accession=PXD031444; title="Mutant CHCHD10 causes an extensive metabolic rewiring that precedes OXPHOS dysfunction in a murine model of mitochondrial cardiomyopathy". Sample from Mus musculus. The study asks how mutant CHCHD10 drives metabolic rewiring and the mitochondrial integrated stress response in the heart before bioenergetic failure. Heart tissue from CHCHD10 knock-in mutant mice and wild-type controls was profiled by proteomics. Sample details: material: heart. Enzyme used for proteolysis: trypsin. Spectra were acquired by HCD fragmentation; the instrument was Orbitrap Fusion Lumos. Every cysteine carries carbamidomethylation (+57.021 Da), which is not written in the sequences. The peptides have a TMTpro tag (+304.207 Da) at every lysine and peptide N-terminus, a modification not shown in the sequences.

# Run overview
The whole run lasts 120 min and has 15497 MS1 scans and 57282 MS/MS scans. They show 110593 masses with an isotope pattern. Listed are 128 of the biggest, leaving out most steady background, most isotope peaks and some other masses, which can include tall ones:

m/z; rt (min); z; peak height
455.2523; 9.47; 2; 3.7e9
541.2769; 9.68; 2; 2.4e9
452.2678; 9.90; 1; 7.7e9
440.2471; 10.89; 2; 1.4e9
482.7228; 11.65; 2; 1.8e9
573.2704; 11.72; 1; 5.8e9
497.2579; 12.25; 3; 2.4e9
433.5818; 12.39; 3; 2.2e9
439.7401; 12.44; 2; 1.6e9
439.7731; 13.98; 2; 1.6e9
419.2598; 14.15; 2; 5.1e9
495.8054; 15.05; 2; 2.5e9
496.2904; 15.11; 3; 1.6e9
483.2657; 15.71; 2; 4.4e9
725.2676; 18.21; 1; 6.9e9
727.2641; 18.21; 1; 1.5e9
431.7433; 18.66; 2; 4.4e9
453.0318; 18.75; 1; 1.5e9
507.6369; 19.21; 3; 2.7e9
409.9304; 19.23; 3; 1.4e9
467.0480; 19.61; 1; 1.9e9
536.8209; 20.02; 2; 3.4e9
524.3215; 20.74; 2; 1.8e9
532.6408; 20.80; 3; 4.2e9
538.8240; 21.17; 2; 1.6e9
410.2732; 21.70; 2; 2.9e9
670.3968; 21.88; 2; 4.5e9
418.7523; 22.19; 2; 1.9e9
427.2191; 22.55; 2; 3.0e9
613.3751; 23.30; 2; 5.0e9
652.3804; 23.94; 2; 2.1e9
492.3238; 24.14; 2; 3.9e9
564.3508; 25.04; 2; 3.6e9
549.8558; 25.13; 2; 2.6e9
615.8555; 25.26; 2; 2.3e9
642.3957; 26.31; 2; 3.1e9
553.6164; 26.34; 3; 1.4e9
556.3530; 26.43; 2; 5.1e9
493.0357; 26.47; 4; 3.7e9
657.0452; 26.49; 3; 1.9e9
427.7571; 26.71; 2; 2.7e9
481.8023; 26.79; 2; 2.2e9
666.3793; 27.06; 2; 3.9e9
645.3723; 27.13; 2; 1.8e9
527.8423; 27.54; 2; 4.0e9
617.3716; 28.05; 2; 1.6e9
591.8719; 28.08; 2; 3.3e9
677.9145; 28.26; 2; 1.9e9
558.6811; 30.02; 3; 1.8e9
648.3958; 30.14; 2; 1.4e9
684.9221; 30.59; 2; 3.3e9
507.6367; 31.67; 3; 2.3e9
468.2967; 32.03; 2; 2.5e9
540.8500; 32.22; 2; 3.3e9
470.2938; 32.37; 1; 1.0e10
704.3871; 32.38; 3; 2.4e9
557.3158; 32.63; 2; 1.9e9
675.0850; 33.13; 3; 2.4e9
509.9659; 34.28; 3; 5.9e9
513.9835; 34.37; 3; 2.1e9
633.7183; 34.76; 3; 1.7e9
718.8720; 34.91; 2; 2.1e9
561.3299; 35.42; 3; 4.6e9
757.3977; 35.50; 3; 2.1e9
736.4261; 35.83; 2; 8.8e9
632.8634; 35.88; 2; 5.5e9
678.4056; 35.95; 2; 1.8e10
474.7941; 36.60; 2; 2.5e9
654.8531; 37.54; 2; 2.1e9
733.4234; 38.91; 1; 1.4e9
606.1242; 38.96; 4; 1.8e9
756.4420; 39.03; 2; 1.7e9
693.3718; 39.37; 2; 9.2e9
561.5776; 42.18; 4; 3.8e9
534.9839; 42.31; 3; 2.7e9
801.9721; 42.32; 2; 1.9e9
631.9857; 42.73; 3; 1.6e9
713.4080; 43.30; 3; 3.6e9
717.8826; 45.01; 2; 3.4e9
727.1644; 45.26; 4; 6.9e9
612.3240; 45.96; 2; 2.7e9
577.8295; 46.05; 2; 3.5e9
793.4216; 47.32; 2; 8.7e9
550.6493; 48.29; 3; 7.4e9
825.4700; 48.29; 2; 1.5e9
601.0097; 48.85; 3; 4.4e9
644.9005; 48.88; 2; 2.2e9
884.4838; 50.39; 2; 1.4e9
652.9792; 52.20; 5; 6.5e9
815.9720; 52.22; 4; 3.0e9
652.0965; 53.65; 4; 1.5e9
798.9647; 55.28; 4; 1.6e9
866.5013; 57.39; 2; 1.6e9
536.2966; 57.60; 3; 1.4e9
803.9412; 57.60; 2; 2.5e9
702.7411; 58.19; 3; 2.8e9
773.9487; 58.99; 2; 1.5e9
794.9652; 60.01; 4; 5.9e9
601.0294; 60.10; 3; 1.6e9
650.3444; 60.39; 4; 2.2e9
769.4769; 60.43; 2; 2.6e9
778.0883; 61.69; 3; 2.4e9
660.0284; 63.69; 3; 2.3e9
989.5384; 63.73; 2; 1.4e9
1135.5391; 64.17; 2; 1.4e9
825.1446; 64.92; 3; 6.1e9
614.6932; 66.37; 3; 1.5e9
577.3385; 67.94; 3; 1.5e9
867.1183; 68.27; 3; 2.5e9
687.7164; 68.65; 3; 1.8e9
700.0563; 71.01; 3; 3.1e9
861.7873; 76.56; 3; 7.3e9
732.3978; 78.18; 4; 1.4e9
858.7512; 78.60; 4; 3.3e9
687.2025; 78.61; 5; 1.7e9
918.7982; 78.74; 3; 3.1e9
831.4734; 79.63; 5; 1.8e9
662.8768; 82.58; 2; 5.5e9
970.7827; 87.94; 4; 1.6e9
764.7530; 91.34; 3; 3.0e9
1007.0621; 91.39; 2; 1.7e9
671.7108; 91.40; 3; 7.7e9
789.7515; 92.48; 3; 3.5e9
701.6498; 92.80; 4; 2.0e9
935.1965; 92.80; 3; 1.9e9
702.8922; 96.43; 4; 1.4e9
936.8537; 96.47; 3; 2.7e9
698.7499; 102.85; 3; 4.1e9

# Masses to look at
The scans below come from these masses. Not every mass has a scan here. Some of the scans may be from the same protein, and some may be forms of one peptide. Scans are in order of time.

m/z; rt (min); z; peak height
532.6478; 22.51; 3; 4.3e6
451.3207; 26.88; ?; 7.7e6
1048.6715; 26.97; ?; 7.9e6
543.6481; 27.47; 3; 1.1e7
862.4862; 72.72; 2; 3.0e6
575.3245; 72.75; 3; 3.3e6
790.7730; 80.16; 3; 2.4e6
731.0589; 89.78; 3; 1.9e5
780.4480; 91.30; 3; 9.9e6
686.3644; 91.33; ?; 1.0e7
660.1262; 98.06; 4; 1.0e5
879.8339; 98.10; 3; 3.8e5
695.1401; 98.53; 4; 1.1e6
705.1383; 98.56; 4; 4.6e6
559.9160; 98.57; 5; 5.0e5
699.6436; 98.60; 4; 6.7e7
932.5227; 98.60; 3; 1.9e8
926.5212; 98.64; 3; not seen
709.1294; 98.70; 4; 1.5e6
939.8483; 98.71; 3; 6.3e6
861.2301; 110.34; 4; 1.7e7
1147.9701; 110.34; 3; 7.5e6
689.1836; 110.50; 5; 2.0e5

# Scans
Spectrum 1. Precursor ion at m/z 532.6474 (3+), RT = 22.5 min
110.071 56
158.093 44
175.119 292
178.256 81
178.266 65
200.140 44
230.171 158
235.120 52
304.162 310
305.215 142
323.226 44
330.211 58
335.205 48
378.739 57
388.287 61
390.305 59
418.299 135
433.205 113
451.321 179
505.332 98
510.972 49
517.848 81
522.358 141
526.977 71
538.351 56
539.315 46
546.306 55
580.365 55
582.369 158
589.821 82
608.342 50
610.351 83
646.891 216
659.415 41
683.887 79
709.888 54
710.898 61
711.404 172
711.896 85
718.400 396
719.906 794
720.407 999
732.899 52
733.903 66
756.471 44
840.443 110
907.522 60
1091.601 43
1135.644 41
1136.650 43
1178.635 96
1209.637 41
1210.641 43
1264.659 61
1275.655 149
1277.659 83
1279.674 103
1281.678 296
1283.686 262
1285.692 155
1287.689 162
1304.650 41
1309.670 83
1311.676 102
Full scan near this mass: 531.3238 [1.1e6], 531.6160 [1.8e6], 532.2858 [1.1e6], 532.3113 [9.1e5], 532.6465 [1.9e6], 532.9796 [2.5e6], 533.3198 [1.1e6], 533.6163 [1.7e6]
Suggested sequence: ISPKEEER
Confidence: 0.99
Fragment annotation: {"y_1-NH3": 158.09, "y_1": 175.12, "y_2": 304.16, "tag ion": 305.22, "a_1": 390.31, "b_1": 418.30, "y_3": 433.21, "b_2": 505.33, "b_4 2+": 517.85, "parent-NH3 3+": 526.98, "y_6 2+": 546.31, "b_5 2+": 582.37, "y_7 2+": 589.82, "b_6 2+": 646.89, "y_6": 1091.60, "y_7": 1178.64}

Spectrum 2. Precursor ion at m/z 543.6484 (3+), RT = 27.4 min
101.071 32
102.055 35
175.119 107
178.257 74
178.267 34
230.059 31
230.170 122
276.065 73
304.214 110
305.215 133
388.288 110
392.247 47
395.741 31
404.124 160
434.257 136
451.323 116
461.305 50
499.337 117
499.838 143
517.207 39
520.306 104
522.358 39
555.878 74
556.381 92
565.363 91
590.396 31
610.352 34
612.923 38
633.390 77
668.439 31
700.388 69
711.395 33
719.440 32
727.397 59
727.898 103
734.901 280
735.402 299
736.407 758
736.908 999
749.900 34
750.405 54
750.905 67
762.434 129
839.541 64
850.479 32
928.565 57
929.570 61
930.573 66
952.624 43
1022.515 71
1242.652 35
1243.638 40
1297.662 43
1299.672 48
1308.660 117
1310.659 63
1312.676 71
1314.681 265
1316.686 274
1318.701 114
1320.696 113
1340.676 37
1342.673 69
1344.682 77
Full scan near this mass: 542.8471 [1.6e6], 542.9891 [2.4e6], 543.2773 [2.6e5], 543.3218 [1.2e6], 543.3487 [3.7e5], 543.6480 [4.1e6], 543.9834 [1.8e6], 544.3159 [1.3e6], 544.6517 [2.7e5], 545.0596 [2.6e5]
Suggested sequence: SQLEMEKR
Confidence: 0.90
Fragment annotation: {"imm(Q)": 101.07, "imm(E)": 102.06, "y_1": 175.12, "y_2 2+": 304.21, "tag ion": 305.22, "b_1": 392.25, "y_4 2+": 434.26, "b_2": 520.31, "y_2-NH3": 590.40, "b_3": 633.39, "y_3-NH3": 719.44, "b_4": 762.43, "y_4-NH3": 850.48, "b_6": 1022.52}

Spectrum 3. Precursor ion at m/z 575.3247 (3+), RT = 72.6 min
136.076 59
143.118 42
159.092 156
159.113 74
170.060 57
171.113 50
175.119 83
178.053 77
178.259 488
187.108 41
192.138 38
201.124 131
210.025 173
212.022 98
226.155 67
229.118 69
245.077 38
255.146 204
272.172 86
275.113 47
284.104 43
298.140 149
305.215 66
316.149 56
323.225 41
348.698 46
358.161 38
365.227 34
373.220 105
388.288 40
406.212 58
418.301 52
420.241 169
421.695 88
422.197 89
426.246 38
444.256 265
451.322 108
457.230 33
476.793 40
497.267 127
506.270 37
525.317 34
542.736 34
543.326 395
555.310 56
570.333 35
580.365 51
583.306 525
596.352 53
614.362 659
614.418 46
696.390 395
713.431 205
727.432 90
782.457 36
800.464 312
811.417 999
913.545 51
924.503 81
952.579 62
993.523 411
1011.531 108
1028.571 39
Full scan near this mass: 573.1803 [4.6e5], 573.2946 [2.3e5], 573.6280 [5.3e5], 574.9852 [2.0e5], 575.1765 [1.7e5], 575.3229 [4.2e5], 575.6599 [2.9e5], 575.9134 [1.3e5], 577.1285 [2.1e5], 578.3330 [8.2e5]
Suggested sequence: DYIDISVAVATPR
Confidence: 0.99
Fragment annotation: {"imm(Y)": 136.08, "int. VA-CO": 143.12, "int. SV-CO": 159.11, "int. VA": 171.11, "y_1": 175.12, "int. SV": 187.11, "int. IS": 201.12, "int. ID": 229.12, "y_2-NH3": 255.15, "y_2": 272.17, "int. DIS-H2O": 298.14, "tag ion": 305.22, "int. DIS": 316.15, "y_3": 373.22, "b_1": 420.24, "y_4-H2O": 426.25, "y_4": 444.26, "y_5-H2O": 525.32, "y_5": 543.33, "a_2": 555.31, "b_2": 583.31, "y_6-H2O": 596.35, "y_6": 614.36, "b_3": 696.39, "y_7": 713.43, "y_8-H2O": 782.46, "y_8": 800.46, "b_4": 811.42, "y_9": 913.55, "b_5": 924.50, "b_6-H2O": 993.52, "b_6": 1011.53, "y_10": 1028.57}

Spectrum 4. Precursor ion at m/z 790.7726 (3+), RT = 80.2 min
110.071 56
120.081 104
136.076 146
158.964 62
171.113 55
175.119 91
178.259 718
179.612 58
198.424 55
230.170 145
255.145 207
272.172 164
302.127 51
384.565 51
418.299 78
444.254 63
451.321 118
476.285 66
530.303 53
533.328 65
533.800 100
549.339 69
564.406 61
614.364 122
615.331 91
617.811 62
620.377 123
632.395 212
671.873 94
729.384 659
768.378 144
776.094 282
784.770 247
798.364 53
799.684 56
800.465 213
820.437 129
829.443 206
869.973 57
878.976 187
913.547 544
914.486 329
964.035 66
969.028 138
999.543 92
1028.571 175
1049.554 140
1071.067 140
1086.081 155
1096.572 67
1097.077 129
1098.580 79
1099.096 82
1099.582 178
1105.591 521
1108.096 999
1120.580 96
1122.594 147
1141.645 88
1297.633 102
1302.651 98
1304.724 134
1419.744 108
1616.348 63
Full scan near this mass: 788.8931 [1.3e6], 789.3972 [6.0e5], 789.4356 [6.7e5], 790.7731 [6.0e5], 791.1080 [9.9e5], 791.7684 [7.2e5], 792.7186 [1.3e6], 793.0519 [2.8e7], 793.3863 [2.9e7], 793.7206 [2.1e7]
Relative to scan 3, the neutral mass is about 646.34 Da heavier. Recurring here: scan 3's y_1, y_2, y_4, y_6, y_8, y_9 and y_10.
Suggested sequence: EVVYRDYIDISVAVATPR
Confidence: 0.99
Fragment annotation: {"imm(Y)": 136.08, "int. VA": 171.11, "y_1": 175.12, "y_2-NH3": 255.15, "y_2": 272.17, "y_4": 444.25, "b_5 2+": 476.29, "b_2": 533.33, "b_6 2+": 533.80, "y_6": 614.36, "b_7 2+": 615.33, "b_3": 632.40, "b_8 2+": 671.87, "b_9 2+": 729.38, "parent-H2O 3+": 784.77, "y_8": 800.47, "b_11-H2O 2+": 820.44, "b_11 2+": 829.44, "y_15 2+": 869.97, "b_12 2+": 878.98, "y_9": 913.55, "b_13 2+": 914.49, "b_14 2+": 964.04, "y_17 2+": 969.03, "b_15 2+": 999.54, "y_10": 1028.57, "b_6-NH3": 1049.55, "b_17 2+": 1098.58, "y_11": 1141.65, "y_12": 1304.72, "y_13": 1419.74}

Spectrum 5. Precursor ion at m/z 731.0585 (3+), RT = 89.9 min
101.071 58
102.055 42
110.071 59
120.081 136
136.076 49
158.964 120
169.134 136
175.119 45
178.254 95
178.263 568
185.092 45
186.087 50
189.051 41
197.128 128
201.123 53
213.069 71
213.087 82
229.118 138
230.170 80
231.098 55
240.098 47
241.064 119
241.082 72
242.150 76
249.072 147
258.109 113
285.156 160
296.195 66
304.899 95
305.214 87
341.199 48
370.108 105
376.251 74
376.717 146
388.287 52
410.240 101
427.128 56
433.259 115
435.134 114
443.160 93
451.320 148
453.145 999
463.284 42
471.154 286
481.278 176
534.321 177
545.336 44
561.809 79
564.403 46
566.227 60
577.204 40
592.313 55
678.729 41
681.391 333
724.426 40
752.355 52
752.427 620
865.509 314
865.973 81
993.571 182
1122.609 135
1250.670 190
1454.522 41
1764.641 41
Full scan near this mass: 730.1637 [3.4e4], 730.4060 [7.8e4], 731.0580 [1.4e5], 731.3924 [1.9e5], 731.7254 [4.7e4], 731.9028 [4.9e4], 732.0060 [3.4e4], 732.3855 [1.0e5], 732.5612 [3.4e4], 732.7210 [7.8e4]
Suggested sequence: ASAFALQEQPVVNAVIDD
Confidence: 0.99
Fragment annotation: {"imm(Q)": 101.07, "imm(E)": 102.06, "imm(F)": 120.08, "y_2": 249.07, "int. VNA": 285.16, "int. PVV": 296.20, "tag ion": 305.21, "b_1": 376.25, "int. PVVN": 410.24, "b_2": 463.28, "int. PVVNA": 481.28, "b_3": 534.32, "b_4": 681.39, "b_5": 752.43, "b_6": 865.51, "b_7": 993.57, "b_8": 1122.61, "b_9": 1250.67}

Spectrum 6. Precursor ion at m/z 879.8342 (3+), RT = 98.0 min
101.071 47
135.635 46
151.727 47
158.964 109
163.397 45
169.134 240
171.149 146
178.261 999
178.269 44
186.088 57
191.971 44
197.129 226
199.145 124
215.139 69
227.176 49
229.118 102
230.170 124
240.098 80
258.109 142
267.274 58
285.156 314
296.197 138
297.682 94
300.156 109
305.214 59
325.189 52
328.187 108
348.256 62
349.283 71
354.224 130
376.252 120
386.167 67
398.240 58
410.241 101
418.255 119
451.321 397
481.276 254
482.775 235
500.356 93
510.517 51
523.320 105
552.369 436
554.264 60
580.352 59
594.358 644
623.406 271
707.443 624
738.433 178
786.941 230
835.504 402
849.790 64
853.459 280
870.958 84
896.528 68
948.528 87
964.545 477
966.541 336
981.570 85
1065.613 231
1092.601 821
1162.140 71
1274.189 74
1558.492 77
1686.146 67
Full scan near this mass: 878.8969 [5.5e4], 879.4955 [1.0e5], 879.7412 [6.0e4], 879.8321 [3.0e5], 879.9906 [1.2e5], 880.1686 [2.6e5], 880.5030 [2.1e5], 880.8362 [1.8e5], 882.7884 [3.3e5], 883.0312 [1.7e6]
Suggested sequence: AFALQEQPVVNAVIDDATK
Confidence: 0.99
Fragment annotation: {"imm(Q)": 101.07, "int. PV-CO": 169.13, "int. VV-CO": 171.15, "int. NA": 186.09, "int. PV": 197.13, "int. VV": 199.15, "int. ID": 229.12, "int. QE-H2O": 240.10, "int. QE": 258.11, "int. VNA": 285.16, "int. PVV": 296.20, "tag ion": 305.21, "int. QPV": 325.19, "int. VID": 328.19, "a_1": 348.26, "b_1": 376.25, "int. QEQ": 386.17, "int. NAVI": 398.24, "int. PVVN": 410.24, "y_1": 451.32, "int. PVVNA": 481.28, "b_2": 523.32, "y_2": 552.37, "b_3": 594.36, "y_3": 623.41, "b_4": 707.44, "y_4": 738.43, "b_5": 835.50, "y_5": 853.46, "y_6-H2O": 948.53, "b_6": 964.55, "y_6": 966.54, "y_7": 1065.61, "b_7": 1092.60}

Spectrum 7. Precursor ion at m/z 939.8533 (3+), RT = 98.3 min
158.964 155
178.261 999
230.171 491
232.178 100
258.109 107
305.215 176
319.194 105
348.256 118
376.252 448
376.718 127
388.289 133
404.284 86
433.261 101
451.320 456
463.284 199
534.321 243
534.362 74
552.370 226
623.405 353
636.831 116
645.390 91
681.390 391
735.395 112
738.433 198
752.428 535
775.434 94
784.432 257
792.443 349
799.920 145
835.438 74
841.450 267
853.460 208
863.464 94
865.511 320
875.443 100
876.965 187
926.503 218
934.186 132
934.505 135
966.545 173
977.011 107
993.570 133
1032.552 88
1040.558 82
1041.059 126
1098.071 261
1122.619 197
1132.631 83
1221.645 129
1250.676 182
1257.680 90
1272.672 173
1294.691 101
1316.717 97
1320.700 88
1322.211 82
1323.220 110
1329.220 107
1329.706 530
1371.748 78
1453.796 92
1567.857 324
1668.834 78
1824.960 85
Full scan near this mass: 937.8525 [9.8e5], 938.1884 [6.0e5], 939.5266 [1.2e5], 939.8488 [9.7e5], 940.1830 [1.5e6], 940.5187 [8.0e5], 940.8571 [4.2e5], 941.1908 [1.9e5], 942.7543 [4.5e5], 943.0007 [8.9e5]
Suggested sequence: no reliable match

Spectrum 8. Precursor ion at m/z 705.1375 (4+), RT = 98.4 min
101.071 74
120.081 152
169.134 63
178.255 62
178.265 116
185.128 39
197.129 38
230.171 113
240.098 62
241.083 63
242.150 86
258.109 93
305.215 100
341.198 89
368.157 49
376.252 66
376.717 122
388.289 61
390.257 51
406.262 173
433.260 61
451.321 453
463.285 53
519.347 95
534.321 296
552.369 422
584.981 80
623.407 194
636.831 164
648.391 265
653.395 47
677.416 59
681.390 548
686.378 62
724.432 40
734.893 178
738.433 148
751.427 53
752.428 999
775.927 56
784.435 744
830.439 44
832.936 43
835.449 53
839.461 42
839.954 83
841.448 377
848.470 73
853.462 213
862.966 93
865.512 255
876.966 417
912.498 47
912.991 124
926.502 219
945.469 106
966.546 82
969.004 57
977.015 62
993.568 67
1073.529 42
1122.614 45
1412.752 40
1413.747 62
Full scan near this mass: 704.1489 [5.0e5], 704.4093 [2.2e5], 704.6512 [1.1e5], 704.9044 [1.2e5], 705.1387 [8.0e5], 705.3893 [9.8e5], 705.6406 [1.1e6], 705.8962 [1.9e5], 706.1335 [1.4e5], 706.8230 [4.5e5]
Suggested sequence: no reliable match

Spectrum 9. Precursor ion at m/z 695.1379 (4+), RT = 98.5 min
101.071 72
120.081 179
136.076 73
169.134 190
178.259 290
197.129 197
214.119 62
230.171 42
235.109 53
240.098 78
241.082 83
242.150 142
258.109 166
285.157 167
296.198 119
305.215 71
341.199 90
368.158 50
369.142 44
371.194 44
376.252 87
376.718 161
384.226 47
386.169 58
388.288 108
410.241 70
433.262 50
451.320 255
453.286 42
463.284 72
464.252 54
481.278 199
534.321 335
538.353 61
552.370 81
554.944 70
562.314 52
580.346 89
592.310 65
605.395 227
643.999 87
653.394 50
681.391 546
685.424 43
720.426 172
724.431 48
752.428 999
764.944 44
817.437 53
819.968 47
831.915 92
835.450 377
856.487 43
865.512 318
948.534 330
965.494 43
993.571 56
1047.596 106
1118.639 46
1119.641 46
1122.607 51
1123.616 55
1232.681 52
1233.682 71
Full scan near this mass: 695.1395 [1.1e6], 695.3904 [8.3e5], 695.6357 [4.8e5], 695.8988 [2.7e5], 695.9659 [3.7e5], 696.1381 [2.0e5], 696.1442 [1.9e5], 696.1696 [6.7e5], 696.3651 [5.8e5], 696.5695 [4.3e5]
Suggested sequence: ASAFALQEQPVVNAVIDDAT[Dehydrated]K
Confidence: 0.40
Could also be: ASAFALQEQPVVNAVIDD[Dehydrated]ATK (confidence 0.35)
The peaks do not settle the modification site.
Fragment annotation (first sequence): {"imm(Q)": 101.07, "imm(F)": 120.08, "int. PV-CO": 169.13, "int. PV": 197.13, "int. VN": 214.12, "int. QE-H2O": 240.10, "int. LQ": 242.15, "int. QE": 258.11, "int. VNA": 285.16, "int. PVV": 296.20, "tag ion": 305.22, "int. QEQ-H2O": 368.16, "int. LQE": 371.19, "b_1": 376.25, "int. VVNA": 384.23, "int. QEQ": 386.17, "int. PVVN": 410.24, "y_1": 451.32, "b_2": 463.28, "int. PVVNA": 481.28, "b_3": 534.32, "int. PVVNAV": 580.35, "y_3": 605.40, "a_4": 653.39, "b_4": 681.39, "y_4": 720.43, "a_5": 724.43, "b_5": 752.43, "y_5-H2O": 817.44, "y_5": 835.45, "b_6": 865.51, "y_6": 948.53, "b_7": 993.57, "y_7": 1047.60, "y_8": 1118.64, "y_8 iso1": 1119.64, "b_8": 1122.61, "b_8 iso1": 1123.62, "y_9": 1232.68, "y_9 iso1": 1233.68}

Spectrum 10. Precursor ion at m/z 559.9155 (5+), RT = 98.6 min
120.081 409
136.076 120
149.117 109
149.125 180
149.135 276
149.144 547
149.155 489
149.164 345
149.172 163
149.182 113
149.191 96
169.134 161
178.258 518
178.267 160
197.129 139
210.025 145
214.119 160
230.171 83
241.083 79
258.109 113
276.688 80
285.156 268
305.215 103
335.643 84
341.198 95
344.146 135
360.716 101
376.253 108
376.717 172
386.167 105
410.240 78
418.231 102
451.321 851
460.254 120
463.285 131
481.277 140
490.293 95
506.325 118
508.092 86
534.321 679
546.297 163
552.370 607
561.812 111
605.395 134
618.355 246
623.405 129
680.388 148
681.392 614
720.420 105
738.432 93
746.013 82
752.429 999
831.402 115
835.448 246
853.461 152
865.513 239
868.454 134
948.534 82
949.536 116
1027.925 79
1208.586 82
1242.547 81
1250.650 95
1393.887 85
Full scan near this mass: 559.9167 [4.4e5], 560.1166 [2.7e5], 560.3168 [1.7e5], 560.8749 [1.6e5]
Against scan 6, this peptide measures about 158.06 Da heavier. The peaks in common include that scan's b_1, y_1, y_2, y_3, y_4 and y_5. Shifted by that mass: scan 6's b_2 to 681.39 (b_4 here), b_3 to 752.43 (b_5 here), b_4 to 865.51 (b_6 here).
Suggested sequence: ASAFALQEQPVVNAVIDDATK
Confidence: 0.99
Fragment annotation: {"imm(F)": 120.08, "int. PV-CO": 169.13, "int. PV": 197.13, "int. VN": 214.12, "int. QE": 258.11, "y_2 2+": 276.69, "int. VNA": 285.16, "tag ion": 305.22, "int. IDD": 344.15, "y_4-H2O 2+": 360.72, "b_1": 376.25, "int. QEQ": 386.17, "int. PVVN": 410.24, "y_5-H2O 2+": 418.23, "y_1": 451.32, "int. FALQ": 460.25, "b_2": 463.29, "int. PVVNA": 481.28, "a_3": 506.33, "b_3": 534.32, "y_2": 552.37, "y_3-H2O": 605.40, "y_3": 623.41, "b_4": 681.39, "y_4-H2O": 720.42, "y_4": 738.43, "b_5": 752.43, "y_5-H2O": 835.45, "y_5": 853.46, "b_6": 865.51, "y_6-H2O": 948.53}

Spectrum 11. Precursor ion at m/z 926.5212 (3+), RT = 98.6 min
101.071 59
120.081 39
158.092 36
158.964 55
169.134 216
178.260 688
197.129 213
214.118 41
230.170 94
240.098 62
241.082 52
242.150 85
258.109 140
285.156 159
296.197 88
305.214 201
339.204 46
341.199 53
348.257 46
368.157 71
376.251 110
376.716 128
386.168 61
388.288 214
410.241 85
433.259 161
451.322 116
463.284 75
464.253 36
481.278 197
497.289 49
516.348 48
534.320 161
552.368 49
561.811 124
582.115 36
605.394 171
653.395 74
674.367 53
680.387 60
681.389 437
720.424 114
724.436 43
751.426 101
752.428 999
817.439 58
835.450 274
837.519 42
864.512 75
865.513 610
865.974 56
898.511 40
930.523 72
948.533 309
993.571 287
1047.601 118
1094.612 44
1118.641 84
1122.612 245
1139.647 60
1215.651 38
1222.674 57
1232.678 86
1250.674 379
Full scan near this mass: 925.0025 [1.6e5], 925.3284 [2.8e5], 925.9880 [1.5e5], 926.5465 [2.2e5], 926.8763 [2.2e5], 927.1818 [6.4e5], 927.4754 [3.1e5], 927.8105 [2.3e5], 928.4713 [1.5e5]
Compared with scan 10, the neutral mass is about 18.00 Da lighter. Recurring here: scan 10's b_1, b_2, b_3, b_4, b_5, b_6 and y_1. Moved by the same mass: scan 10's y_3 to 605.39, y_4 to 720.42, y_5 to 835.45.
Suggested sequence: ASAFALQEQPVVNAVIDDAT[Dehydrated]K
Confidence: 0.50
Could also be: ASAFALQEQPVVNAVIDD[Dehydrated]ATK (confidence 0.25)
The peaks do not settle the modification site.
Fragment annotation (first sequence): {"imm(Q)": 101.07, "imm(F)": 120.08, "int. PV-CO": 169.13, "int. PV": 197.13, "int. VN": 214.12, "int. QE-H2O": 240.10, "int. LQ": 242.15, "int. QE": 258.11, "int. VNA": 285.16, "int. PVV": 296.20, "tag ion": 305.21, "a_1": 348.26, "int. QEQ-H2O": 368.16, "b_1": 376.25, "int. QEQ": 386.17, "int. PVVN": 410.24, "y_1": 451.32, "b_2": 463.28, "int. PVVNA": 481.28, "y_2-H2O": 516.35, "b_3": 534.32, "y_3": 605.39, "a_4": 653.40, "b_4": 681.39, "y_4": 720.42, "a_5": 724.44, "b_5": 752.43, "y_5-H2O": 817.44, "y_5": 835.45, "a_6": 837.52, "b_6": 865.51, "y_6-H2O": 930.52, "y_6": 948.53, "b_7": 993.57, "y_7": 1047.60, "a_8": 1094.61, "y_8": 1118.64, "b_8": 1122.61, "y_9-NH3": 1215.65, "a_9": 1222.67, "y_9": 1232.68, "b_9": 1250.67}

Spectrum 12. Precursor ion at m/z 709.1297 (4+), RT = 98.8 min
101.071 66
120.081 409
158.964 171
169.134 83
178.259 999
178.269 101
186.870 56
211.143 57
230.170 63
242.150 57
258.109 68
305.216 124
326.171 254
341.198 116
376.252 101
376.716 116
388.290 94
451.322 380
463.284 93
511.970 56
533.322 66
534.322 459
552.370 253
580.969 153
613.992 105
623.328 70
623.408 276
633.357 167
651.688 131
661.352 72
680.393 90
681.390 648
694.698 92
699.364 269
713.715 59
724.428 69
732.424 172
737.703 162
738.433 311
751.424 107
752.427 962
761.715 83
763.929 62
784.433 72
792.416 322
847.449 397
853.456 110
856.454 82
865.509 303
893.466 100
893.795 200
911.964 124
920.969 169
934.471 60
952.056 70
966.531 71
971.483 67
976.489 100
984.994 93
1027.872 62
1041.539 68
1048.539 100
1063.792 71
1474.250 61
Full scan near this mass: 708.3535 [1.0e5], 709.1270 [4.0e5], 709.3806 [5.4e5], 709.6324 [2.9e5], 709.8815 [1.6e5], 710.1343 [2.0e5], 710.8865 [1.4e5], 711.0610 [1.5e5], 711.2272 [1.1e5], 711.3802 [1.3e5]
Suggested sequence: no reliable match

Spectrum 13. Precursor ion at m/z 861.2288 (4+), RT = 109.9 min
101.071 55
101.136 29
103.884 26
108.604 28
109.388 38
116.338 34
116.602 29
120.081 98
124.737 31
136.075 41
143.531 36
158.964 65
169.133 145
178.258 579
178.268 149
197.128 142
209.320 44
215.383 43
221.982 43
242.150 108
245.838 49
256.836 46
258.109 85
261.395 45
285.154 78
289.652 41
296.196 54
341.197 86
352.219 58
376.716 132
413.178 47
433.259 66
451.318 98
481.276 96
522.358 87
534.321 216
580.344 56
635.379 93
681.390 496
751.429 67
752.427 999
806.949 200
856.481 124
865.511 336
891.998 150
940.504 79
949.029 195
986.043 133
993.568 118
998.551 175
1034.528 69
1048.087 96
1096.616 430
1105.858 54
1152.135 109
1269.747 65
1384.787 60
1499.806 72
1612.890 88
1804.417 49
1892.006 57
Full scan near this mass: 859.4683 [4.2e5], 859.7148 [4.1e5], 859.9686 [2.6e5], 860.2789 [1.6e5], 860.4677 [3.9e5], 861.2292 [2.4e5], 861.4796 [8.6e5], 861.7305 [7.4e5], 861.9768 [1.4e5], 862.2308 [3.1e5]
Compared with scan 10, this peptide measures about 646.34 Da heavier. Shared peaks include scan 10's b_3, b_4, b_5 and b_6. Shifted by that mass: that scan's y_3 to 1269.75 (y_8 here), y_4 to 1384.79 (y_9 here), y_5 to 1499.81 (y_10 here).
Suggested sequence: ASAFALQEQPVVNAVIDDATKEVVYR
Confidence: 0.99
Fragment annotation: {"imm(Q)": 101.07, "imm(F)": 120.08, "imm(Y)": 136.08, "int. PV-CO": 169.13, "int. PV": 197.13, "int. LQ": 242.15, "int. QE": 258.11, "int. VNA": 285.15, "int. PVV": 296.20, "int. PVVNA": 481.28, "b_3": 534.32, "int. PVVNAV": 580.34, "y_8 2+": 635.38, "b_4": 681.39, "b_5": 752.43, "y_11 2+": 806.95, "y_12 2+": 856.48, "b_6": 865.51, "y_13 2+": 892.00, "y_14-NH3 2+": 940.50, "y_14 2+": 949.03, "b_7": 993.57, "y_15 2+": 998.55, "y_16 2+": 1048.09, "y_17 2+": 1096.62, "y_18-NH3 2+": 1152.14, "y_8": 1269.75, "y_9": 1384.79, "y_10": 1499.81, "y_11": 1612.89}

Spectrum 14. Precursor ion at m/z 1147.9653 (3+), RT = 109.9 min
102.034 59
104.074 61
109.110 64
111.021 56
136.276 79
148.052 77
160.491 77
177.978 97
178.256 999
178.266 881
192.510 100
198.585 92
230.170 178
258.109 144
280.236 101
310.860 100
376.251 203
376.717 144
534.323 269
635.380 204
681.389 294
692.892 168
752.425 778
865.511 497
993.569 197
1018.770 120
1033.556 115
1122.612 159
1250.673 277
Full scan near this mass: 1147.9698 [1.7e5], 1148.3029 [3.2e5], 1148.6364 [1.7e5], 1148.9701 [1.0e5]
The same neutral mass as scan 13, at another charge and at about the same time. Recurring here: that scan's b_3, b_4, b_5, b_6, b_7 and y_8 2+.
Suggested sequence: ASAFALQEQPVVNAVIDDATKEVVYR
Confidence: 0.90
Fragment annotation: {"int. QE": 258.11, "b_1": 376.25, "b_3": 534.32, "y_8 2+": 635.38, "b_4": 681.39, "y_9 2+": 692.89, "b_5": 752.43, "b_6": 865.51, "b_7": 993.57, "b_8": 1122.61, "b_9": 1250.67}

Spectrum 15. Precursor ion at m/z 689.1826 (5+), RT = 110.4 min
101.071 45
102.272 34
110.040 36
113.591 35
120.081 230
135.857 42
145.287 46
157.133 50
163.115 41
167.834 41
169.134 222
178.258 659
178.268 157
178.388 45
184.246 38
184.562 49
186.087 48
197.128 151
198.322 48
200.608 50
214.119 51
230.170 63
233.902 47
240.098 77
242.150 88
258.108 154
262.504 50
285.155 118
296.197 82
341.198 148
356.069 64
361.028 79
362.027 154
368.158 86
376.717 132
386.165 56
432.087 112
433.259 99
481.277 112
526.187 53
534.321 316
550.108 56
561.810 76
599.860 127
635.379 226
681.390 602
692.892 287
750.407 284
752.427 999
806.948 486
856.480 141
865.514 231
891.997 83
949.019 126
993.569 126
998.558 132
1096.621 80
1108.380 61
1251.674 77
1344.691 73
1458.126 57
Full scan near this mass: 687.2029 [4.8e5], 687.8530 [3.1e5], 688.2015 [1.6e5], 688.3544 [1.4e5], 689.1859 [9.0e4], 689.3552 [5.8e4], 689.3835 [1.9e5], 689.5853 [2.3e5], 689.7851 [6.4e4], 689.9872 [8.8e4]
The same neutral mass as scan 14, in a different charge state. The peaks in common include that scan's b_3, b_4, b_5, b_6, b_7, y_8 2+ and y_9 2+.
Suggested sequence: ASAFALQEQPVVNAVIDDATKEVVYR
Confidence: 0.99
Fragment annotation: {"imm(Q)": 101.07, "imm(F)": 120.08, "int. PV-CO": 169.13, "int. NA": 186.09, "int. PV": 197.13, "int. VN": 214.12, "int. QE-H2O": 240.10, "int. LQ": 242.15, "int. QE": 258.11, "int. VNA": 285.16, "int. PVV": 296.20, "int. QEQ-H2O": 368.16, "int. QEQ": 386.17, "int. PVVNA": 481.28, "b_3": 534.32, "y_7 2+": 599.86, "y_8 2+": 635.38, "b_4": 681.39, "y_9 2+": 692.89, "y_10 2+": 750.41, "b_5": 752.43, "y_11 2+": 806.95, "y_12 2+": 856.48, "b_6": 865.51, "y_13 2+": 892.00, "y_14 2+": 949.02, "b_7": 993.57, "y_15 2+": 998.56, "y_17 2+": 1096.62}

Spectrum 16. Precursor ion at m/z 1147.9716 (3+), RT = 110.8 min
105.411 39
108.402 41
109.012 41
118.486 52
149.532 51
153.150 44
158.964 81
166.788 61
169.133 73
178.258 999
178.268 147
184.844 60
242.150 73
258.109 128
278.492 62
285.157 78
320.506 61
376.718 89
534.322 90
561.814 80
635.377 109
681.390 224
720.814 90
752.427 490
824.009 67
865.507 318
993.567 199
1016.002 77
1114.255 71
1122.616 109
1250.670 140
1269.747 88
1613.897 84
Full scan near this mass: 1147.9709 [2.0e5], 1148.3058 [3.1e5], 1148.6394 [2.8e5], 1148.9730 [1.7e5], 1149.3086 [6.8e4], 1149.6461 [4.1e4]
The same neutral mass as scan 13, in a different charge state. Shared peaks include scan 13's b_3, b_4, b_5, b_6, b_7, y_8 and y_8 2+.
Suggested sequence: ASAFALQEQPVVNAVIDDATKEVVYR
Confidence: 0.90
Fragment annotation: {"int. VNA": 285.16, "b_3": 534.32, "y_8 2+": 635.38, "b_4": 681.39, "b_5": 752.43, "b_6": 865.51, "b_7": 993.57, "b_8": 1122.62, "b_9": 1250.67, "y_8": 1269.75}

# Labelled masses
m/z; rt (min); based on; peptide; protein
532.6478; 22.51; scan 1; ISPKEEER; Ppp1r12a
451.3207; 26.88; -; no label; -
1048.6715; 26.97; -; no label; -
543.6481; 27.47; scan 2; SQLEMEKR; Ppp1r12a
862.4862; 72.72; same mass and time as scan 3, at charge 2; DYIDISVAVATPR; Dlst
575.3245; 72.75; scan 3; DYIDISVAVATPR; Dlst
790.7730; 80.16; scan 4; EVVYRDYIDISVAVATPR; Dlst
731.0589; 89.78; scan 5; ASAFALQEQPVVNAVIDD; Dlst
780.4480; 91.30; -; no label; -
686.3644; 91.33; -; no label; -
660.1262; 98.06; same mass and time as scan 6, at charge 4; AFALQEQPVVNAVIDDATK; Dlst
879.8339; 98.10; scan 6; AFALQEQPVVNAVIDDATK; Dlst
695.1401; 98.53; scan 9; ASAFALQEQPVVNAVIDDAT[Dehydrated]K (only a guess); Dlst, if the peptide is right
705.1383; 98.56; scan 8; no label; -
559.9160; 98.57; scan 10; ASAFALQEQPVVNAVIDDATK; Dlst
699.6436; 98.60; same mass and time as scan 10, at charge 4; ASAFALQEQPVVNAVIDDATK; Dlst
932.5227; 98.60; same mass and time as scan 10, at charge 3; ASAFALQEQPVVNAVIDDATK; Dlst
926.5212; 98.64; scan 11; ASAFALQEQPVVNAVIDDAT[Dehydrated]K (uncertain); Dlst, if the peptide is right
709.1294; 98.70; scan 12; no label; -
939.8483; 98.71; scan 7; no label; -
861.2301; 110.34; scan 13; ASAFALQEQPVVNAVIDDATKEVVYR; Dlst
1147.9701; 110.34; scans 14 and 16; ASAFALQEQPVVNAVIDDATKEVVYR; Dlst
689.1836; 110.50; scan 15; ASAFALQEQPVVNAVIDDATKEVVYR; Dlst

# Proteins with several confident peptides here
- Scans 1 and 2: 2 peptides of Protein phosphatase 1 regulatory subunit 12A (Ppp1r12a, Q9DBR7). These scans cover residues 421-428 and 977-984 of its 1029 residues.
- Scans 3, 4, 5, 6, 10, 13, 14, 15 and 16: 6 peptides of Dihydrolipoyllysine-residue succinyltransferase component of 2-oxoglutarate dehydrogenase complex, mitochondrial (Dlst, Q9D2G2). These scans cover residues 288-326 of its 454 residues. Scans 9 and 11 may belong here too.